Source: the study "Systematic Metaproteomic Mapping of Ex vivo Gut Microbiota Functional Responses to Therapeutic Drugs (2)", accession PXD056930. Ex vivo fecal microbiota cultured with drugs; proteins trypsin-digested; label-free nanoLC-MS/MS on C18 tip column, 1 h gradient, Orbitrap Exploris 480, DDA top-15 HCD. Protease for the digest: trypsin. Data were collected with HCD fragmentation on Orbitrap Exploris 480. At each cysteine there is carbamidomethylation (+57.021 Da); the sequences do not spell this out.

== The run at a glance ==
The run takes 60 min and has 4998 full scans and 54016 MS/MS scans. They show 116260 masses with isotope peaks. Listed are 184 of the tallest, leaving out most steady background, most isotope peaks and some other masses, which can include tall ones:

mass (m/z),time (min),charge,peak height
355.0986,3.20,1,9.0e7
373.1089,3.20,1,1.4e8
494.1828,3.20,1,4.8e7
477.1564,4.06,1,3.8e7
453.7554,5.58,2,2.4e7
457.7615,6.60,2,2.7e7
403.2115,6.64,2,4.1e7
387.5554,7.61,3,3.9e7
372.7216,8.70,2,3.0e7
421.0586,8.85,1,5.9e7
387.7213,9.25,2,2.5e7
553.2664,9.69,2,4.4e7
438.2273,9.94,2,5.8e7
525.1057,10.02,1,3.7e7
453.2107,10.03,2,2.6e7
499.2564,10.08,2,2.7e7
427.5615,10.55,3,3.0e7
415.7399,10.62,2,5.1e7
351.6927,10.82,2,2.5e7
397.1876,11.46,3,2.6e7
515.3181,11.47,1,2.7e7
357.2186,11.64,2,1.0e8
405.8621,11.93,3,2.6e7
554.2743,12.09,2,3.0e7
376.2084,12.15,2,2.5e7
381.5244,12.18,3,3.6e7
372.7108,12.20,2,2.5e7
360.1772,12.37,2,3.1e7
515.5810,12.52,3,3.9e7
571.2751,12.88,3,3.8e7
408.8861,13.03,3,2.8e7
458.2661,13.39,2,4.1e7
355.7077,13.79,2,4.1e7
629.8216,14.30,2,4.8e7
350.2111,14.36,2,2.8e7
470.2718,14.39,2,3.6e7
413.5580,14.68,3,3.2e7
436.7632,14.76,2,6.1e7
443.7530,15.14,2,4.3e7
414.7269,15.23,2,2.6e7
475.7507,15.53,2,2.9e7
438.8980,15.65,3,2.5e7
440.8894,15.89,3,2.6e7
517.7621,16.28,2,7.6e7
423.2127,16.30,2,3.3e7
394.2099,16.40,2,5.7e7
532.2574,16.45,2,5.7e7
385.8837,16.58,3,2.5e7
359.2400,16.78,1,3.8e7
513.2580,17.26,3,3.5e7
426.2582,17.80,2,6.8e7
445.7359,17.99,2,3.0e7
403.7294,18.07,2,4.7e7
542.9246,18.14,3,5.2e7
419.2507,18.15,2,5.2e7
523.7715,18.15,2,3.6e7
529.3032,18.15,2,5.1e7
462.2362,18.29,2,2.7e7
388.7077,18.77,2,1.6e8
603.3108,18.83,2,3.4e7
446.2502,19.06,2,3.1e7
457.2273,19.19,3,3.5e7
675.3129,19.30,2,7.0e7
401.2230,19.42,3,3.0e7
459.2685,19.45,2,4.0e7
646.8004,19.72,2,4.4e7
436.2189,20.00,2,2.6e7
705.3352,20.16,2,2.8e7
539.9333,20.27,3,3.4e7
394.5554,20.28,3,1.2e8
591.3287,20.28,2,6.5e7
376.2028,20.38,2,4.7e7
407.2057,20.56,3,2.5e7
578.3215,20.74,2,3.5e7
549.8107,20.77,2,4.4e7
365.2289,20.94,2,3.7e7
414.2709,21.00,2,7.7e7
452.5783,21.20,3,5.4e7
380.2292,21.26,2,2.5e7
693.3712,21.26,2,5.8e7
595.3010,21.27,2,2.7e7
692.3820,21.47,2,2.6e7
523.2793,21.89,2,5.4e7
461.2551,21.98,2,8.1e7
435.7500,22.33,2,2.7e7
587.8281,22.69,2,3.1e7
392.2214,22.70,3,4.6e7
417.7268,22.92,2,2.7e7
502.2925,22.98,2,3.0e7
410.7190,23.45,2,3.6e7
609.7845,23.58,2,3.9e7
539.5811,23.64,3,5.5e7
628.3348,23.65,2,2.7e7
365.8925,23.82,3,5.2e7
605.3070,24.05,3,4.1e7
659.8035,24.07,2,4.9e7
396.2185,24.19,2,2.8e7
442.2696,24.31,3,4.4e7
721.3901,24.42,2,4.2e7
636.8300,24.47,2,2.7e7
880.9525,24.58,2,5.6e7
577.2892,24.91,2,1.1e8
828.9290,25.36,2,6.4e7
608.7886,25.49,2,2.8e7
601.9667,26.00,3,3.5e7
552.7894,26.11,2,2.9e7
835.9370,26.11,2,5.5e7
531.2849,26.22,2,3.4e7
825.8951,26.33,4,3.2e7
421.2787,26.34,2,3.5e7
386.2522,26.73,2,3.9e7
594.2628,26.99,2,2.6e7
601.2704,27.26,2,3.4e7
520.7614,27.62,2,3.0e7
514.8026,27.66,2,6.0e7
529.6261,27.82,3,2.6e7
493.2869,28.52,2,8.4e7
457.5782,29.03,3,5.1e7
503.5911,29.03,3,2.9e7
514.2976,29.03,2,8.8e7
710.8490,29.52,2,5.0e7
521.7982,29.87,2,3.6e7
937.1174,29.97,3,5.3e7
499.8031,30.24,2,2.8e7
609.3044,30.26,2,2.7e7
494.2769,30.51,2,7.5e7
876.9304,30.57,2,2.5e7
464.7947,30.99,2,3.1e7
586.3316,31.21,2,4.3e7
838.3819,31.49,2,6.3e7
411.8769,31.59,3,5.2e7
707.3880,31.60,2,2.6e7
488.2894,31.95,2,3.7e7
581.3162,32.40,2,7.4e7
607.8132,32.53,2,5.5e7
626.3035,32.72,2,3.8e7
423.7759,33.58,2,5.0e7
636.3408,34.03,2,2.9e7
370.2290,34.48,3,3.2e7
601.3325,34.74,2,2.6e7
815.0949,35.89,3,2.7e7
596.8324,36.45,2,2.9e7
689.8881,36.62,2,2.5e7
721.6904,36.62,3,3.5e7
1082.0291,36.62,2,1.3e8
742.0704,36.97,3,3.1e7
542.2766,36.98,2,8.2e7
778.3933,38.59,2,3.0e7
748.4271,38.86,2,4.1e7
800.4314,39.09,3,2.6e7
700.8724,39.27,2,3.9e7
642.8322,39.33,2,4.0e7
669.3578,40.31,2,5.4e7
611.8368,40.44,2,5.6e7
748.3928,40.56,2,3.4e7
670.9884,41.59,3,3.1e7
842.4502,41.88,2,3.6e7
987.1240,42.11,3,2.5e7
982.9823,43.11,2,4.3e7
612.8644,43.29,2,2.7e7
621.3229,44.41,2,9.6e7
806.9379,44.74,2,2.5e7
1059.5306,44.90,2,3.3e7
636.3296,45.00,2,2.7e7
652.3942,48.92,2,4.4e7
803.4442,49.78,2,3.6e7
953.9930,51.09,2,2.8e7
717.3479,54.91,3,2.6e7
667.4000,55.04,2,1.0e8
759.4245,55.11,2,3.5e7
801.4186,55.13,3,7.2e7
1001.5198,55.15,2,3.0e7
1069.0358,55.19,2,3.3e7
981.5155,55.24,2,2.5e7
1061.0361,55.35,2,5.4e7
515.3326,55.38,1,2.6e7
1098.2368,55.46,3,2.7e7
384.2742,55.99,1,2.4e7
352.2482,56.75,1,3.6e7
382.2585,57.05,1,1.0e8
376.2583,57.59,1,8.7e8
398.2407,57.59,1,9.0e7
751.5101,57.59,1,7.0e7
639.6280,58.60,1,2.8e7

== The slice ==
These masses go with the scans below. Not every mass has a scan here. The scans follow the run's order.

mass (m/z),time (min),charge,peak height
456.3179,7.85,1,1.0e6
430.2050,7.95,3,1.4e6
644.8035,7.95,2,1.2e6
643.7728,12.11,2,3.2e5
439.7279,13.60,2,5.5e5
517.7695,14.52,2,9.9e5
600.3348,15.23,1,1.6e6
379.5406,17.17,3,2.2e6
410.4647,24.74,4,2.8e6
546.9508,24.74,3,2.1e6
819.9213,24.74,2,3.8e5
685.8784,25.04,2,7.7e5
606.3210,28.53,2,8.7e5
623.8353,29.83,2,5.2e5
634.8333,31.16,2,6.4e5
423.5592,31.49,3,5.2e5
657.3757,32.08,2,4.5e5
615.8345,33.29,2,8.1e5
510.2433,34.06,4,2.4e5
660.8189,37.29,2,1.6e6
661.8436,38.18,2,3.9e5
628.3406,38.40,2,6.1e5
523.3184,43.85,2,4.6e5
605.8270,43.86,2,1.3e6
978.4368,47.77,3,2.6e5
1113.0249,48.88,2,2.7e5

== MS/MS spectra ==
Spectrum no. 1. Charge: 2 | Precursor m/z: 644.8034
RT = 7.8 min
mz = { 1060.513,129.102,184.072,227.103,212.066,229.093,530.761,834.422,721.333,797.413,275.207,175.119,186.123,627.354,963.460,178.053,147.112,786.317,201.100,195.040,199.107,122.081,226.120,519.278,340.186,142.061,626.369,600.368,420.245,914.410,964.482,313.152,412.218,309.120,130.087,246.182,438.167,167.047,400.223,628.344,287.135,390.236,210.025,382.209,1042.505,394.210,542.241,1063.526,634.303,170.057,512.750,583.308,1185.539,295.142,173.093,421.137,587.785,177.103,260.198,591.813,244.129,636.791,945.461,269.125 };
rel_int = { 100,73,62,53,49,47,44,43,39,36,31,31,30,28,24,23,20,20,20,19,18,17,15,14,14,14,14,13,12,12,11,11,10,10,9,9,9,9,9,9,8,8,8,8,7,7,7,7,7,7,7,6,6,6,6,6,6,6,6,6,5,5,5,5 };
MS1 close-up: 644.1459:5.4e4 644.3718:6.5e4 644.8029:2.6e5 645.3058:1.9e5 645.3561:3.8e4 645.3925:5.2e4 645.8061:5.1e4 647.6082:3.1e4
Possible peptides: {"NNPEISDEDKK": "99%"}
Fragment matches:
mz,ion
129.102,y1-H2O
130.087,y1-NH3
147.112,y1
199.107,internal PE-CO
201.100,a2
212.066,b2-NH3
227.103,internal PE
229.093,b2
244.129,internal DK
275.207,y2
309.120,b3-NH3
340.186,internal PEI
390.236,y3
519.278,y4
530.761,y9++
542.241,internal PEISD
587.785,y10++
634.303,y5
721.333,y6
834.422,y7
945.461,y8-H2O
963.460,y8
1042.505,y9-H2O
1060.513,y9

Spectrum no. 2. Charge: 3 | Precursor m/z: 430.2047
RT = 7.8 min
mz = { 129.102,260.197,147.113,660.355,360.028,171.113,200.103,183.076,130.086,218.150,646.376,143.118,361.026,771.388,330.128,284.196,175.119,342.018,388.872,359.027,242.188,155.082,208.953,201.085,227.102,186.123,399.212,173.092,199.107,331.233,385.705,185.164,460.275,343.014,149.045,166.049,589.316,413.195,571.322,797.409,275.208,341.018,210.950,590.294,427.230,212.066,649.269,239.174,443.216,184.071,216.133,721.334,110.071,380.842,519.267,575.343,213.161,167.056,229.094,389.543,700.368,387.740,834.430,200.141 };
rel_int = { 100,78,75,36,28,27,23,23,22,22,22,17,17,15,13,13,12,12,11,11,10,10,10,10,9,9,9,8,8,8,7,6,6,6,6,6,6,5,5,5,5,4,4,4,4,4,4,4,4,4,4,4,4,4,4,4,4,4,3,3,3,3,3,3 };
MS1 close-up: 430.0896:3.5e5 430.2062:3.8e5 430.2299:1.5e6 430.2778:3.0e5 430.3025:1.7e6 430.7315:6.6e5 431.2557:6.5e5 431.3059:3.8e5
The same neutral mass as scan 1, at another charge and at about the same time. Shared peaks include scan 1's b2, y1, y2, y4, y6 and y7.
Possible peptides: {"NNPEISDEDKK": "90%"}
Fragment matches:
mz,ion
129.102,y1-H2O
130.086,y1-NH3
147.113,y1
212.066,b2-NH3
229.094,b2
275.208,y2
519.267,y4
721.334,y6
834.430,y7

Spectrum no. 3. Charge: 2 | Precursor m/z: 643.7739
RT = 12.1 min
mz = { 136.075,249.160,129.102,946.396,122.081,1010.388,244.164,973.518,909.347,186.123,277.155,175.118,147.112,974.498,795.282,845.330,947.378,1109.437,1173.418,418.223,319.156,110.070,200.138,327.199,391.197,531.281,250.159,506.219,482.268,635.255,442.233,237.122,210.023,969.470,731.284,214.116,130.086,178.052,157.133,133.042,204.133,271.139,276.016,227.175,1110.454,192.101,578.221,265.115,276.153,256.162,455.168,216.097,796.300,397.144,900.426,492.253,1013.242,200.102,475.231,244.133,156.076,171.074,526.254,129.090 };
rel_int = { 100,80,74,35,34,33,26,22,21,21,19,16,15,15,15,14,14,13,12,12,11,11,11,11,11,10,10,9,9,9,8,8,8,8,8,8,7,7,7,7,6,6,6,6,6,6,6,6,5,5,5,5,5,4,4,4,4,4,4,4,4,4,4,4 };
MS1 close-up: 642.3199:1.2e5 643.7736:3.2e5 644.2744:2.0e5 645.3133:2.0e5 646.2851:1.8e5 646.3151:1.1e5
Possible peptides: {"IYTNCEDM[Oxidation]PK": "99%"}
Fragment matches:
mz,ion
129.102,y1-H2O
130.086,y1-NH3
133.042,imm C(cam)
136.075,imm Y
147.112,y1
244.164,y2
249.160,a2
277.155,b2
327.199,y3-CH4SO
391.197,y3
455.168,y7++
492.253,b4
506.219,y4
578.221,y9-H2O++
635.255,precursor-NH3++
909.347,y7
1010.388,y8

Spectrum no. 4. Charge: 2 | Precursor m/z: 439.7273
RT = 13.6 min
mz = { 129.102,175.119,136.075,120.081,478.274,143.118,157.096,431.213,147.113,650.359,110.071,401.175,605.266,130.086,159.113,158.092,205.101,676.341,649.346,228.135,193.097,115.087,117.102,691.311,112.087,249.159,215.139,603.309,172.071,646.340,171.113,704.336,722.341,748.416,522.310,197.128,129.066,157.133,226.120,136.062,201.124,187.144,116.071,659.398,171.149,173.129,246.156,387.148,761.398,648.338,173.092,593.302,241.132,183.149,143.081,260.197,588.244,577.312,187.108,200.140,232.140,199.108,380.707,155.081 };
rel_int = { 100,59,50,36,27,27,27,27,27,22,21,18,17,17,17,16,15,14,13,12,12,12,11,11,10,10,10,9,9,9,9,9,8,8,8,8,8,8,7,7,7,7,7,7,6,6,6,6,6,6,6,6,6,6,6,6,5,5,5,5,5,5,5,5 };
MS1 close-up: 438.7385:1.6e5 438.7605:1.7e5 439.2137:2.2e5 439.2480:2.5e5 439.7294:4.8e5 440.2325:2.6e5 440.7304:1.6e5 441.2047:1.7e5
Possible peptides: {"REDFGVR": "99%"}
Fragment matches:
mz,ion
112.087,imm R-NH3
120.081,imm F
158.092,y1-NH3
175.119,y1
401.175,b3
431.213,precursor-NH3++
478.274,y4
588.244,b5-NH3
593.302,y5
605.266,b5
676.341,a6
704.336,b6
722.341,y6

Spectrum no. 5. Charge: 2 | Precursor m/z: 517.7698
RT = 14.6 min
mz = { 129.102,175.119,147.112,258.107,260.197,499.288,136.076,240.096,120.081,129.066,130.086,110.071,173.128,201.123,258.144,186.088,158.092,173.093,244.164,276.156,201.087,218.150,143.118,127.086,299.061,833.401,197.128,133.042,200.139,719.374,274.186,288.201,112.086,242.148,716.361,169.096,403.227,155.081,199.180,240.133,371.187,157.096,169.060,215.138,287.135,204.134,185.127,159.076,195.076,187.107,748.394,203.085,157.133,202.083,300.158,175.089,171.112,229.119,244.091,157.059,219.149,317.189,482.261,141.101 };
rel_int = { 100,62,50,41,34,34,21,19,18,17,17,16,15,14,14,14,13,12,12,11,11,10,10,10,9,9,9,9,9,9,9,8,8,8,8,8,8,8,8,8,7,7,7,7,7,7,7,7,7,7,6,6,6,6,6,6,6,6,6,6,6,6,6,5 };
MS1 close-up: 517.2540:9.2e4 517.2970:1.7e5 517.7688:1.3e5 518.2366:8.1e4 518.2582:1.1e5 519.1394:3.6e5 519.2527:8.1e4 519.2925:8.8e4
Possible peptides: {"GAGTSAQLMAK": "99%"}
Fragment matches:
mz,ion
129.066,b2
129.102,y1-H2O
130.086,y1-NH3
147.112,y1
158.092,a3
186.088,b3
200.139,y2-H2O
201.123,y2-NH3
218.150,y2
287.135,b4

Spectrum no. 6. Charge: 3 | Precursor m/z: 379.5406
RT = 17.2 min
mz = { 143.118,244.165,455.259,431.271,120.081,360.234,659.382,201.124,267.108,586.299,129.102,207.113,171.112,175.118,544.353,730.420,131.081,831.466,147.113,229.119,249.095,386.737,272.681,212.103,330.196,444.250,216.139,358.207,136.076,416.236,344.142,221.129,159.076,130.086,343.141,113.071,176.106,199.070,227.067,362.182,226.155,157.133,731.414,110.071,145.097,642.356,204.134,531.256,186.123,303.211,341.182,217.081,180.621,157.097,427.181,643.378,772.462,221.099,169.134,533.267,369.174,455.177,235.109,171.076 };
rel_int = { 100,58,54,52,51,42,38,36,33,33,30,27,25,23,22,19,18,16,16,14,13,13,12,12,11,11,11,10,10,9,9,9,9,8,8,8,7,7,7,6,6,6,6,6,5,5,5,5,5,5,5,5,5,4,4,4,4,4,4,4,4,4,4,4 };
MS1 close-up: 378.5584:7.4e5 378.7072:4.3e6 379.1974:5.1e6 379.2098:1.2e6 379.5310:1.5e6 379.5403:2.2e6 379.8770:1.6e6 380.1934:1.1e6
Possible peptides: {"ASFTADRLQK": "99%"}
Fragment matches:
mz,ion
120.081,imm F
129.102,y1-H2O
130.086,y1-NH3
131.081,a2
147.113,y1
159.076,b2
272.681,y4++
330.196,y5++
416.236,y7++
544.353,y4
642.356,y5-NH3
659.382,y5
730.420,y6
831.466,y7

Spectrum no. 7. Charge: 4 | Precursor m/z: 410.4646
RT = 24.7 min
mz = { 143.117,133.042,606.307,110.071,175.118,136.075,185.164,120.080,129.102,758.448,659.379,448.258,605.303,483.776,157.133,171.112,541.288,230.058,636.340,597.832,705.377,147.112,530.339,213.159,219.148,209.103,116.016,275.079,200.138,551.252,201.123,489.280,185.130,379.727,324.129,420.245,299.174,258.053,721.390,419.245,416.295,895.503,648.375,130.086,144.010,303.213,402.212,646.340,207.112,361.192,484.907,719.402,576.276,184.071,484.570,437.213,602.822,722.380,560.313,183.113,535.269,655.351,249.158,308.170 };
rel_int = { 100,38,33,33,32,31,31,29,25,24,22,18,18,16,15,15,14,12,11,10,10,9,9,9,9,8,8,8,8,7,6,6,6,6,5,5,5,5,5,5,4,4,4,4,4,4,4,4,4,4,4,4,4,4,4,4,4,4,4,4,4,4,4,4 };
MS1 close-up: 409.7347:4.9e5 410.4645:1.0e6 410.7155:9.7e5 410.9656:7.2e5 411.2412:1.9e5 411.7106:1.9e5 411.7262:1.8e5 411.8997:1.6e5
Possible peptides: {"GLCNLDAHVENLKR": "99%"}
Fragment matches:
mz,ion
110.071,imm H
133.042,imm C(cam)
143.117,a2
171.112,b2
175.118,y1
200.138,y3-NH3++
209.103,internal AH
275.079,internal CN
299.174,y7+++
303.213,y2
308.170,internal AHV
324.129,internal DAH
361.192,y9+++
379.727,y6++
416.295,y3
437.213,internal LDAH
448.258,y7++
483.776,y8++
530.339,y4
541.288,y9++
597.832,y10++
646.340,y11-NH3++
659.379,y5
758.448,y6
895.503,y7

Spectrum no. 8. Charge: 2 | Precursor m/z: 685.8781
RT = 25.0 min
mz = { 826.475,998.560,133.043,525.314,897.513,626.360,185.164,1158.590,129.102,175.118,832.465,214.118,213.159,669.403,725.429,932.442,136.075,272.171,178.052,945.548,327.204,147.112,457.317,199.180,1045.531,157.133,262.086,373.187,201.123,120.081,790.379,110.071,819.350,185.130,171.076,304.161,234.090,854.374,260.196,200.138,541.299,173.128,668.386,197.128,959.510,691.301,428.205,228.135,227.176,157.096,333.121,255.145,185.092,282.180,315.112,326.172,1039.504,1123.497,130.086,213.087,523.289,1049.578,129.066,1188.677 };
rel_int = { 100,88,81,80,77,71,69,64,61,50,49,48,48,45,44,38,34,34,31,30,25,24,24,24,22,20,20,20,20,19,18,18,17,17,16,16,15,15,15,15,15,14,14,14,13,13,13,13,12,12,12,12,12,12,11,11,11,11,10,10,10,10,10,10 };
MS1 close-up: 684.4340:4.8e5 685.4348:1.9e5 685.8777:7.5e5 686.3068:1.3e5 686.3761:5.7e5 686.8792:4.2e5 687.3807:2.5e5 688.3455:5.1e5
Possible peptides: {"VLCTATVTPGVPR": "99%"}
Fragment matches:
mz,ion
129.102,internal GV-CO
133.043,imm C(cam)
157.096,internal GV
173.128,internal TV-CO
175.118,y1
185.164,a2
197.128,internal VP
201.123,internal TV
213.159,b2
234.090,internal CT-CO
255.145,y2-NH3
262.086,internal CT
272.171,y2
315.112,internal CTA-H2O
333.121,internal CTA
373.187,b3
525.314,y5
626.360,y6
725.429,y7
826.475,y8
897.513,y9
998.560,y10
1158.590,y11

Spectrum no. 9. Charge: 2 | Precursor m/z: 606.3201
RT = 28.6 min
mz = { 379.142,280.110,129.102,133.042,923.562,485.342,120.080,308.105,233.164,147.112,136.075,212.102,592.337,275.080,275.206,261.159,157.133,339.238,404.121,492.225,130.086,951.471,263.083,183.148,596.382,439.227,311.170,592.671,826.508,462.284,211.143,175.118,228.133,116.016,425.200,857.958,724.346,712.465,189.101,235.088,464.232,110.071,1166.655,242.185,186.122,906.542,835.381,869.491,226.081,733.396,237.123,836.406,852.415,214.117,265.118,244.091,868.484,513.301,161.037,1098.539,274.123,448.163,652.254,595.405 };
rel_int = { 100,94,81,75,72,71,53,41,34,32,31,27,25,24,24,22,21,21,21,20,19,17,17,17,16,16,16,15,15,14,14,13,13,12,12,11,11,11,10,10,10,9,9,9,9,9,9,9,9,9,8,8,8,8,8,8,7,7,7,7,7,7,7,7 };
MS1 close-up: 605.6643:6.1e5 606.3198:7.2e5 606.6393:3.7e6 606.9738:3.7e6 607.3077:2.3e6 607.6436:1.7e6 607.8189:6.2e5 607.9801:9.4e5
Possible peptides: {"IFVQEGIYDK": "99%"}
Fragment matches:
mz,ion
120.080,imm F
129.102,y1-H2O
130.086,y1-NH3
136.075,imm Y
147.112,y1
233.164,a2
261.159,b2
425.200,y3
724.346,y6
835.381,y7-NH3
951.471,y8
1098.539,y9
Likely interfering peptide: CFAICNEPNVQPLKK (3+, m/z 606.64): y2 275.206, b2 308.105, b3 379.142, y4 485.342, b4 492.225, b5 652.254, y6 712.465, y7 826.508, y8 923.562

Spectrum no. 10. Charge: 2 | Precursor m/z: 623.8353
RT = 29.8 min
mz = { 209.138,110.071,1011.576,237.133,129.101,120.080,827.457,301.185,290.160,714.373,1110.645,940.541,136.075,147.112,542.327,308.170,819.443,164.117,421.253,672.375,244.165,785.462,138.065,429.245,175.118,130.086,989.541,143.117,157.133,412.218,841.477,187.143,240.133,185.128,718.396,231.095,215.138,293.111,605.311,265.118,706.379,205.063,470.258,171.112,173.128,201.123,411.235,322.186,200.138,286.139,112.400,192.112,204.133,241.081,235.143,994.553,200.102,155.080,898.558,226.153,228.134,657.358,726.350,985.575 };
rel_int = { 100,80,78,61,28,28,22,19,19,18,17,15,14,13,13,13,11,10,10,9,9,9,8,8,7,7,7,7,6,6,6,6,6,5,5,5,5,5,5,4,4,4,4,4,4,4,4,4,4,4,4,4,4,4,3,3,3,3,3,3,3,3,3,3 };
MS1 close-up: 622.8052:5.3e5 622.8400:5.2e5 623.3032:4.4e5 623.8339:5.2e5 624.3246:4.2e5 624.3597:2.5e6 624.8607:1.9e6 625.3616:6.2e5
Possible peptides: {"M[Oxidation]GGSILAQVAQR": "90%"}
Fragment matches:
mz,ion
175.118,y1
205.063,b2
672.375,y6
785.462,y7
985.575,y9
Likely interfering peptide: HVAILGDLQGPK (2+, m/z 624.36): y1 147.112, b2 237.133, y2 244.165, y3 301.185, b3 308.170, b4 421.253, y4 429.245, y5 542.327, y6 657.358, y7 714.373, y8 827.457, y9 940.541, y10 1011.576, y11 1110.645

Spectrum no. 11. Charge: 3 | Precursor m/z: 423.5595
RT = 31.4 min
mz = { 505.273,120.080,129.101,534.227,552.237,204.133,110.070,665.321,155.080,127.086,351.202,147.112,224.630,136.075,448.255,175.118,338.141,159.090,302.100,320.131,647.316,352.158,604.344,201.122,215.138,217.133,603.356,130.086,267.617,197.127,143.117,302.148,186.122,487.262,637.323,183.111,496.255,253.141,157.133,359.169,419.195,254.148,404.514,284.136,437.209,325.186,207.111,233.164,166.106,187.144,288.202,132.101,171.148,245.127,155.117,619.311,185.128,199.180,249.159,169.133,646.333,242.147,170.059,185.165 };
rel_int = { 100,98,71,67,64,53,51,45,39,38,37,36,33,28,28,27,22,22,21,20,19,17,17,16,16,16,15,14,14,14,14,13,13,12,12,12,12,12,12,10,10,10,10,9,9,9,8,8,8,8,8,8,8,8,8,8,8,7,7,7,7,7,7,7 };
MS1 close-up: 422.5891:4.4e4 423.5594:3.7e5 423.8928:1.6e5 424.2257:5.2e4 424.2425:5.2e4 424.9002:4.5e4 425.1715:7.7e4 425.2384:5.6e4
Possible peptides: {"EAHVDLVGPFGK": "99%"}
Fragment matches:
mz,ion
110.070,imm H
120.080,imm F
127.086,internal GP-CO
129.101,y1-H2O
130.086,y1-NH3
147.112,y1
155.080,internal GP
186.122,y2-H2O
204.133,y2
217.133,internal PF-CO
224.630,y4++
245.127,internal PF
253.141,y5++
254.148,internal VGP
267.617,b5-H2O++
302.148,internal GPF
320.131,b3-H2O
338.141,b3
351.202,y3
352.158,internal HVD
359.169,internal GPFG
419.195,b4-H2O
437.209,b4
448.255,y4
505.273,y5
534.227,b5-H2O
552.237,b5
604.344,y6
637.323,a6
647.316,b6-H2O
665.321,b6

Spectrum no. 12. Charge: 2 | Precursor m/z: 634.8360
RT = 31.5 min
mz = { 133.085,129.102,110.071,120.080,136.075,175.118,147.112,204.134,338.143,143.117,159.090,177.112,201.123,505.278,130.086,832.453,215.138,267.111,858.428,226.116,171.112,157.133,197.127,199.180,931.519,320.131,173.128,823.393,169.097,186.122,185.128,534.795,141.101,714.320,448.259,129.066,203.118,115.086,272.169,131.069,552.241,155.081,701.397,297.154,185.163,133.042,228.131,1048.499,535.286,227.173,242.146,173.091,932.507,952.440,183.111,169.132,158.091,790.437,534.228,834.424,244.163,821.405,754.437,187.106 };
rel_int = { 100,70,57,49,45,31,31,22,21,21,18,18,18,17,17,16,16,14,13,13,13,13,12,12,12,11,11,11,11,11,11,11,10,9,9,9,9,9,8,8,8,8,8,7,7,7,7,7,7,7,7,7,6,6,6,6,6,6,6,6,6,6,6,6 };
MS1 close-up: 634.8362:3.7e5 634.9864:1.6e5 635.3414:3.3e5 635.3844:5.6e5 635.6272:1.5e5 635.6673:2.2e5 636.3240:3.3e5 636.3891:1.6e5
Same neutral mass as scan 11, at another charge and at about the same time. Shared peaks include that scan's b3, b5, y1, y2, y4 and y5.
Possible peptides: {"EAHVDLVGPFGK": "99%"}
Fragment matches:
mz,ion
110.071,imm H
120.080,imm F
129.102,y1-H2O
130.086,y1-NH3
147.112,y1
173.091,a2
186.122,y2-H2O
187.106,y2-NH3
204.134,y2
320.131,b3-H2O
338.143,b3
448.259,y4
505.278,y5
534.228,b5-H2O
534.795,y10++
552.241,b5
821.405,b8
832.453,y8
931.519,y9

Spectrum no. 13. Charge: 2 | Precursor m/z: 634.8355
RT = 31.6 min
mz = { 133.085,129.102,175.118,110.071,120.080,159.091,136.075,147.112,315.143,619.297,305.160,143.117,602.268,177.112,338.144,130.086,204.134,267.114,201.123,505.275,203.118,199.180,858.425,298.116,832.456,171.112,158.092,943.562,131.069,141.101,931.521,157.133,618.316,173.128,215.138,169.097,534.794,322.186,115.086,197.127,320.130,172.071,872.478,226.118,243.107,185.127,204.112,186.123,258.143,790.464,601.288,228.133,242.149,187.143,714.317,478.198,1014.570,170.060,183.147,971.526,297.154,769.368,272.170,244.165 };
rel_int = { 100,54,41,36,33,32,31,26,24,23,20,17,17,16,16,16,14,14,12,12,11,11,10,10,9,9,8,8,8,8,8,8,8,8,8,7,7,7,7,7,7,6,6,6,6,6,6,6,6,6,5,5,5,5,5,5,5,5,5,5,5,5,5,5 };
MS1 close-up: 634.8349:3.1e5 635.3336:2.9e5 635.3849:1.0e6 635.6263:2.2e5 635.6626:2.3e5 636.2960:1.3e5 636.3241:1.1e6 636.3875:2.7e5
The same neutral mass as scan 11, in a different charge state and at about the same time. Shared peaks include scan 11's b3, y1, y2 and y5.
Possible peptides: {"EAHVDLVGPFGK": "99%"}
Fragment matches:
mz,ion
110.071,imm H
120.080,imm F
129.102,y1-H2O
130.086,y1-NH3
147.112,y1
186.123,y2-H2O
204.134,y2
338.144,b3
505.275,y5
534.794,y10++
832.456,y8
931.521,y9

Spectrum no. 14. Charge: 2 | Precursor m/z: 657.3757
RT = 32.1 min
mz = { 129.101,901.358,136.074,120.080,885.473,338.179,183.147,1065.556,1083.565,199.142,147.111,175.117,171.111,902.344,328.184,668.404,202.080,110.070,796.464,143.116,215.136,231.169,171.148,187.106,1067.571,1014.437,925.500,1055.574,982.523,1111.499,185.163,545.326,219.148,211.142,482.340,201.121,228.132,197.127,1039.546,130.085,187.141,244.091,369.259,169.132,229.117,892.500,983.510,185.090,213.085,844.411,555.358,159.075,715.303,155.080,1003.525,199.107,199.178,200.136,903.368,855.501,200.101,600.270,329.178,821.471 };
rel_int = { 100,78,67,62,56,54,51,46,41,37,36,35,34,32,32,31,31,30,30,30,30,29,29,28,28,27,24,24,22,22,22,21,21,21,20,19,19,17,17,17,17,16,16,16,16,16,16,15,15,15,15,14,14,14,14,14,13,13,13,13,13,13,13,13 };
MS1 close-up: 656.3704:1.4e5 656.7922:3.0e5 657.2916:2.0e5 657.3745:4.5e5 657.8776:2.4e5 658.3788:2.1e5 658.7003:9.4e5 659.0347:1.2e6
Possible peptides: {"RVILGEQEGTLV": "99%"}
Fragment matches:
mz,ion
231.169,y2
369.259,b3
482.340,b4
668.404,b6
796.464,b7
925.500,b8
982.523,b9
1055.574,a10
1065.556,b10-H2O
1083.565,b10

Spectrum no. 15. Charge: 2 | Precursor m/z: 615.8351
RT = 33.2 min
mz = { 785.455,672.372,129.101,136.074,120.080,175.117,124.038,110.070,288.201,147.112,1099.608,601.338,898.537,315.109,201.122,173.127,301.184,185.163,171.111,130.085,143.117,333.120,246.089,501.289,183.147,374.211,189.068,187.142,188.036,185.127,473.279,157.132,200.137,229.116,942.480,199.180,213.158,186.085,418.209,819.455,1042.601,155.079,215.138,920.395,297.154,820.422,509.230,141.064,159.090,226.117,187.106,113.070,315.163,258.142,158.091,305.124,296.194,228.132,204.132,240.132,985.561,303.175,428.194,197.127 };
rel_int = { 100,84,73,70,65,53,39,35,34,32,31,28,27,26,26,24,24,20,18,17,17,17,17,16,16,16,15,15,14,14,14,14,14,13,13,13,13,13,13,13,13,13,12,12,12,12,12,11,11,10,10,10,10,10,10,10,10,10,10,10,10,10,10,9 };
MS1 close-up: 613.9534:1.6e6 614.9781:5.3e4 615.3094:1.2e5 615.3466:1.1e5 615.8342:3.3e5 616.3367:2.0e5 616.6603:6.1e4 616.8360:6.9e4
Compared with scan 10, this peptide measures about 16.00 Da lighter. Recurring here: scan 10's y1, y6, y7 and y9. Shifted by that mass: scan 10's b2 to 189.068.
Possible peptides: {"MGGSILAQVAQR": "99%"}
Fragment matches:
mz,ion
158.091,y1-NH3
175.117,y1
189.068,b2
240.132,internal GSI-H2O
246.089,b3
258.142,internal GSI
303.175,y2
305.124,a4
315.109,b4-H2O
315.163,internal GGSI
333.120,b4
374.211,y3
428.194,b5-H2O
473.279,y4
601.338,y5
672.372,y6
785.455,y7
898.537,y8
985.561,y9
1099.608,y11

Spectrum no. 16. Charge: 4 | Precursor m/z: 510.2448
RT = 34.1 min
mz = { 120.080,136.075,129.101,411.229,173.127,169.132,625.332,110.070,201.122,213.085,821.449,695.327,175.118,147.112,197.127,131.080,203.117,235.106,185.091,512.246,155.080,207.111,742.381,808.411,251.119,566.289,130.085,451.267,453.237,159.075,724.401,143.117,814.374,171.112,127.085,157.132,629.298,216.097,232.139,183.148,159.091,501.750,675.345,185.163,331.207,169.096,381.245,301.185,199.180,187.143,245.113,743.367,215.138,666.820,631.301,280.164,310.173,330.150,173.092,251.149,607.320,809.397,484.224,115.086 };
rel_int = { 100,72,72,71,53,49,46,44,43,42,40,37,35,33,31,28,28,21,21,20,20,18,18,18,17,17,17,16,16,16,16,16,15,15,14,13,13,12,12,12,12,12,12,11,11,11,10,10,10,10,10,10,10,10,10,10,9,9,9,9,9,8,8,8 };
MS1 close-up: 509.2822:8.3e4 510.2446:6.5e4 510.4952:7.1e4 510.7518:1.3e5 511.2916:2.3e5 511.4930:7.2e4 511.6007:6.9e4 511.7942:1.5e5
Possible peptides: {"SAGPVMYAFGDKTWTGHGR": "90%"}
Fragment matches:
mz,ion
110.070,imm H
120.080,imm F
131.080,a2
136.075,imm Y
159.075,b2
159.091,imm W
175.118,y1
216.097,b3
232.139,y2
631.301,y11++
666.820,y12++
695.327,y6-H2O

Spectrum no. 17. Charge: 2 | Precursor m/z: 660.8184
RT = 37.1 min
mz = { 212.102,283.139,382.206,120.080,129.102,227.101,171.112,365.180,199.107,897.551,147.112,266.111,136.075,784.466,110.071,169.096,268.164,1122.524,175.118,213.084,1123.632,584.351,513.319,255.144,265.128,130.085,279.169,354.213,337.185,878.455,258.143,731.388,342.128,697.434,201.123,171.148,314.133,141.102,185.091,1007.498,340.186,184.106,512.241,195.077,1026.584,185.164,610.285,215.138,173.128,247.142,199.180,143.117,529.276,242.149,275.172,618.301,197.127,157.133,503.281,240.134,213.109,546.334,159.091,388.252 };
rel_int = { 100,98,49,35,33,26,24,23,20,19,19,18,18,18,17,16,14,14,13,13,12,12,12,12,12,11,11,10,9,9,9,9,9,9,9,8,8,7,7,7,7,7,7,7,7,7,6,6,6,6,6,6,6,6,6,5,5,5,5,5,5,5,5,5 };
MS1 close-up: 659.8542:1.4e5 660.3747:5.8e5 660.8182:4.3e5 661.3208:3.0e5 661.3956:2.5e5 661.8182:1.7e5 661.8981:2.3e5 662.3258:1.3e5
Possible peptides: {"TPDEFLDDLQK": "99%"}
Fragment matches:
mz,ion
120.080,imm F
129.102,y1-H2O
130.085,y1-NH3
147.112,y1
171.112,a2
199.107,b2
258.143,y2-NH3
275.172,y2
314.133,b3
342.128,internal PDE
388.252,y3
503.281,y4
618.301,y5
731.388,y6
878.455,y7
1007.498,y8
1122.524,y9

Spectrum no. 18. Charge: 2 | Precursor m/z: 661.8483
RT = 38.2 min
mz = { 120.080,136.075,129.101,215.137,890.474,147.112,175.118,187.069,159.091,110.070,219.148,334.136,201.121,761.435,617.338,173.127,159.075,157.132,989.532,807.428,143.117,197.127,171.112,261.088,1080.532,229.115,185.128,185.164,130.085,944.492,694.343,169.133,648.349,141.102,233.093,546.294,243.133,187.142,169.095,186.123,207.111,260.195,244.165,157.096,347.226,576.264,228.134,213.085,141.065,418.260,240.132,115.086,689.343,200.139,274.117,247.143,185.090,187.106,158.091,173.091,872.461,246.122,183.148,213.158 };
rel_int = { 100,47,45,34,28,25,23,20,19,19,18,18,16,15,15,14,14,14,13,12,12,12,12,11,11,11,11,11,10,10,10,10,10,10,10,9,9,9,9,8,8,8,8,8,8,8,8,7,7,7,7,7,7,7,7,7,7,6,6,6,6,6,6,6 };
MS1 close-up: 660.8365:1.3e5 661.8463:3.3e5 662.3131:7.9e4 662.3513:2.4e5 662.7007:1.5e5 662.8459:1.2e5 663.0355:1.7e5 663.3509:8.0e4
Possible peptides: {"GEFVELTEASLK": "99%"}
Fragment matches:
mz,ion
120.080,imm F
129.101,y1-H2O
130.085,y1-NH3
147.112,y1
159.075,a2
187.069,b2
260.195,y2
334.136,b3
347.226,y3
418.260,y4
648.349,y6
761.435,y7
872.461,y8-H2O
890.474,y8
989.532,y9

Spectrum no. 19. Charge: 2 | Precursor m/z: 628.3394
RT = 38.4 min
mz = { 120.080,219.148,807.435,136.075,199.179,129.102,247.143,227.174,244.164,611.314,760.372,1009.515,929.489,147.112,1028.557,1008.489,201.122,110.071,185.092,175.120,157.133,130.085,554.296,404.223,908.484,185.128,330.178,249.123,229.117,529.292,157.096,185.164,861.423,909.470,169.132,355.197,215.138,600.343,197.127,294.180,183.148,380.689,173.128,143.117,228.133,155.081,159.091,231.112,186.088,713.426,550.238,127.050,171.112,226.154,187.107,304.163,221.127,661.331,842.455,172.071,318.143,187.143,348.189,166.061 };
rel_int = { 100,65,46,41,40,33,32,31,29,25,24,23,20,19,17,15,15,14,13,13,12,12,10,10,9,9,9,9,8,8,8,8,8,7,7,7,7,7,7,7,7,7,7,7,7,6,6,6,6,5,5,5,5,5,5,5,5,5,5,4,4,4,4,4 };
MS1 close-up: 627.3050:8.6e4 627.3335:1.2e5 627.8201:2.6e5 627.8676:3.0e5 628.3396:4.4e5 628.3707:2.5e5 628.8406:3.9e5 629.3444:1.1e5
Possible peptides: {"VFTTPVGPYFK": "99%"}
Fragment matches:
mz,ion
120.080,imm F
129.102,y1-H2O
130.085,y1-NH3
136.075,imm Y
147.112,y1
155.081,internal GP
157.096,internal VG
169.132,internal PV-CO
197.127,internal PV
219.148,a2
221.127,internal FT-CO
231.112,internal FT-H2O
247.143,b2
249.123,internal FT
294.180,y2
318.143,internal GPY
330.178,b3-H2O
348.189,b3
355.197,internal TPVG
404.223,y7++
554.296,y4
611.314,y5
661.331,internal PVGPYF
807.435,y7
908.484,y8
Likely interfering peptide: LLVSELAGVEPK (2+, m/z 627.87): b2 227.174, y2 244.164, y5 529.292, y8 842.455, y9 929.489, y10 1028.557

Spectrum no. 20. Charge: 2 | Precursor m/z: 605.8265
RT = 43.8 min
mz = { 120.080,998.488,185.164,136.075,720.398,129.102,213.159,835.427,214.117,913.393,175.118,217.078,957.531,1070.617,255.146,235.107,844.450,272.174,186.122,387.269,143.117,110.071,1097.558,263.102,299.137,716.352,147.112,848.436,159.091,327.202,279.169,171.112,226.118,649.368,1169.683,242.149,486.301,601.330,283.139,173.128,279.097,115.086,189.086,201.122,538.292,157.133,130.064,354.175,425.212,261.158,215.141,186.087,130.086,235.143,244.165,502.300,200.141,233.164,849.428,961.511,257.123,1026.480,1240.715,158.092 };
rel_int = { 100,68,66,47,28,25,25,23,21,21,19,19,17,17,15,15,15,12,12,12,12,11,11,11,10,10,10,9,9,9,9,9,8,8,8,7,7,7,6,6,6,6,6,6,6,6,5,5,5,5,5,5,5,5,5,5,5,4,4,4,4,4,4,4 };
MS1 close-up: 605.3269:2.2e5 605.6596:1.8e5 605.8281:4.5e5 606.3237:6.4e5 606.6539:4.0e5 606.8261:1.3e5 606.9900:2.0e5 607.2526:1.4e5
Possible peptides: {"IVYDAFDLVR": "99%"}
Fragment matches:
mz,ion
120.080,imm F
136.075,imm Y
158.092,y1-NH3
175.118,y1
185.164,a2
213.159,b2
279.097,internal YD
387.269,y3
502.300,y4
649.368,y5
720.398,y6
835.427,y7
998.488,y8
1097.558,y9
Likely interfering peptide: FDENAAVIIKDDLTPR (3+, m/z 606.32): b2 263.102, y4 486.301, y5 601.330, y6 716.352, y7 844.450, y8 957.531, y9 1070.617, y10 1169.683, y11 1240.715

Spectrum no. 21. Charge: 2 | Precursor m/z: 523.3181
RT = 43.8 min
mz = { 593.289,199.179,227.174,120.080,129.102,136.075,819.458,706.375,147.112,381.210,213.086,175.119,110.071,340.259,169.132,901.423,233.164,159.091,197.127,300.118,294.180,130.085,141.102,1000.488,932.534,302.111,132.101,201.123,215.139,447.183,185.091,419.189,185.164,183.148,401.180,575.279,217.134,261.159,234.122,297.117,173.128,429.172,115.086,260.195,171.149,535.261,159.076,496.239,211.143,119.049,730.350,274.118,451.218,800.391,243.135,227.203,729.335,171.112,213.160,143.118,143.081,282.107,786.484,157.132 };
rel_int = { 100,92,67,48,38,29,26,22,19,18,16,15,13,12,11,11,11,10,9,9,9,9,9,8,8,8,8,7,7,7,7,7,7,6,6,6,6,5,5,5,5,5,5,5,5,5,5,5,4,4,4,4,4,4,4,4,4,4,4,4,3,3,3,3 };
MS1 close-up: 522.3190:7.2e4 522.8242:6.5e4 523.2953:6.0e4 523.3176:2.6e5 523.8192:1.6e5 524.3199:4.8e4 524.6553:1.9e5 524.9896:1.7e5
Possible peptides: {"ILLIPDSFK": "99%"}
Fragment matches:
mz,ion
120.080,imm F
129.102,y1-H2O
130.085,y1-NH3
147.112,y1
183.148,internal IP-CO
185.091,internal PD-CO
199.179,a2
211.143,internal IP
213.086,internal PD
227.174,b2
282.107,internal PDS-H2O
294.180,y2
300.118,internal PDS
340.259,b3
381.210,y3
447.183,internal PDSF
496.239,y4
575.279,y5-H2O
593.289,y5
706.375,y6
819.458,y7
932.534,y8

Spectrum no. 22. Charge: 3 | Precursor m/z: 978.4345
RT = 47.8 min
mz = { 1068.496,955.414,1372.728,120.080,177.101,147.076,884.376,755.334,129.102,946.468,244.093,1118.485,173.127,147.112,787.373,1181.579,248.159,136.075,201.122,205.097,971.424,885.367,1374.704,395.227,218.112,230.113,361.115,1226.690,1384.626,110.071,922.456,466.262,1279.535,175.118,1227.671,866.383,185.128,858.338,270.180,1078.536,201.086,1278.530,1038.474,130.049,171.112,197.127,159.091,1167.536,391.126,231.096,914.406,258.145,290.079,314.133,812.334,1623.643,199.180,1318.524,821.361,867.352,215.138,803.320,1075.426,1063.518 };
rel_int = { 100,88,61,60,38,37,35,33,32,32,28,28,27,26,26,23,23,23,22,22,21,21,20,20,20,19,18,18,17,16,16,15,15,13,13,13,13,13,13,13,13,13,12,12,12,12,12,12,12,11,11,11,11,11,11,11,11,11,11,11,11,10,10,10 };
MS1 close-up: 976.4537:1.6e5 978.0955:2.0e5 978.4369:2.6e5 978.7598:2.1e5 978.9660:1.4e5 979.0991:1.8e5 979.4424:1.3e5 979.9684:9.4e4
Possible peptides: {"GFTQDDGHIFCTEDQILAECEAFTK at M+1": "98%"}
Fragment matches:
mz,ion
110.071,imm H
120.080,imm F
129.102,y1-H2O
147.112,y1
177.101,a2
185.128,internal LA
201.086,internal AE
205.097,b2
230.113,internal TQ
231.096,internal TE
244.093,internal QD
248.159,y2
290.079,internal EC
361.115,internal AEC
391.126,internal CTE
395.227,y3
466.262,y4
755.334,y6
803.320,b14-H2O++
858.338,b8
867.352,y7-NH3
884.376,y7
955.414,y8
971.424,b9
1068.496,y9
1118.485,b10
1181.579,y10
1278.530,b11
1279.535,b11 isotope
1623.643,b14

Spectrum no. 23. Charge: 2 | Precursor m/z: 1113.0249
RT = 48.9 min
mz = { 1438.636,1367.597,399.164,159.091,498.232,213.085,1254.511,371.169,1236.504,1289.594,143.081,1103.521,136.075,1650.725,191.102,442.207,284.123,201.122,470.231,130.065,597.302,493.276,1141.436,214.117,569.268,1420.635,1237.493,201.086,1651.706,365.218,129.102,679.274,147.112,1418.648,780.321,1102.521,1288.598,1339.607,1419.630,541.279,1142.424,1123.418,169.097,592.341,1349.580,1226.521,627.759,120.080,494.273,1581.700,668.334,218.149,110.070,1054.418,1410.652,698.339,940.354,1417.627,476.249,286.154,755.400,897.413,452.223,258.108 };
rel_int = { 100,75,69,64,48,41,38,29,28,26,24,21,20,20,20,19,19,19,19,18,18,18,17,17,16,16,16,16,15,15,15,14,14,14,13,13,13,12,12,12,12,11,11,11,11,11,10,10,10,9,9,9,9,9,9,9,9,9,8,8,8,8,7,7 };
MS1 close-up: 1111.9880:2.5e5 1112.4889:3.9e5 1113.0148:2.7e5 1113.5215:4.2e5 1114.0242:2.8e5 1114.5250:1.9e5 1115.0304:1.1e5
Possible peptides: {"SGSFYHTCGGSLIAPDWVVTA": "99%"}
Fragment matches:
mz,ion
110.070,imm H
120.080,imm F
136.075,imm Y
159.091,imm W
191.102,y2
284.123,internal APD
399.164,internal PDW
498.232,internal PDWV
597.302,internal PDWVV
627.759,b12++
679.274,b6
780.321,b7
940.354,b8
1054.418,b10
1123.418,b11-H2O
1141.436,b11
1226.521,a12
1236.504,b12-H2O
1254.511,b12
1339.607,a13
1349.580,b13-H2O
1367.597,b13
1420.635,b14-H2O
1438.636,b14
1650.725,b16

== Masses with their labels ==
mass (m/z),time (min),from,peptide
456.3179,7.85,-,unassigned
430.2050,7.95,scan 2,NNPEISDEDKK
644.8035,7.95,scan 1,NNPEISDEDKK
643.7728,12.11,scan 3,IYTNCEDM[Oxidation]PK
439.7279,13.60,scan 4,REDFGVR
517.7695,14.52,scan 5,GAGTSAQLMAK
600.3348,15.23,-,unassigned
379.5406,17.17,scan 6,ASFTADRLQK
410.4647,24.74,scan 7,GLCNLDAHVENLKR
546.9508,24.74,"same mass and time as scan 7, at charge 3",GLCNLDAHVENLKR
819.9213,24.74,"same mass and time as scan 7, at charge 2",GLCNLDAHVENLKR
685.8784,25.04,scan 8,VLCTATVTPGVPR
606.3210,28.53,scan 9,IFVQEGIYDK
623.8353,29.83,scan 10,M[Oxidation]GGSILAQVAQR
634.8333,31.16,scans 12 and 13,EAHVDLVGPFGK
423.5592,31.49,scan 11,EAHVDLVGPFGK
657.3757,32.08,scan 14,RVILGEQEGTLV
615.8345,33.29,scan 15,MGGSILAQVAQR
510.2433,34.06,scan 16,SAGPVMYAFGDKTWTGHGR
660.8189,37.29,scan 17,TPDEFLDDLQK
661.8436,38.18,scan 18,GEFVELTEASLK
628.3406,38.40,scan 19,VFTTPVGPYFK
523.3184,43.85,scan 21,ILLIPDSFK
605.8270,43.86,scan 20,IVYDAFDLVR
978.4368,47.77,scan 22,GFTQDDGHIFCTEDQILAECEAFTK at M+1
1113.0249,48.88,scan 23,SGSFYHTCGGSLIAPDWVVTA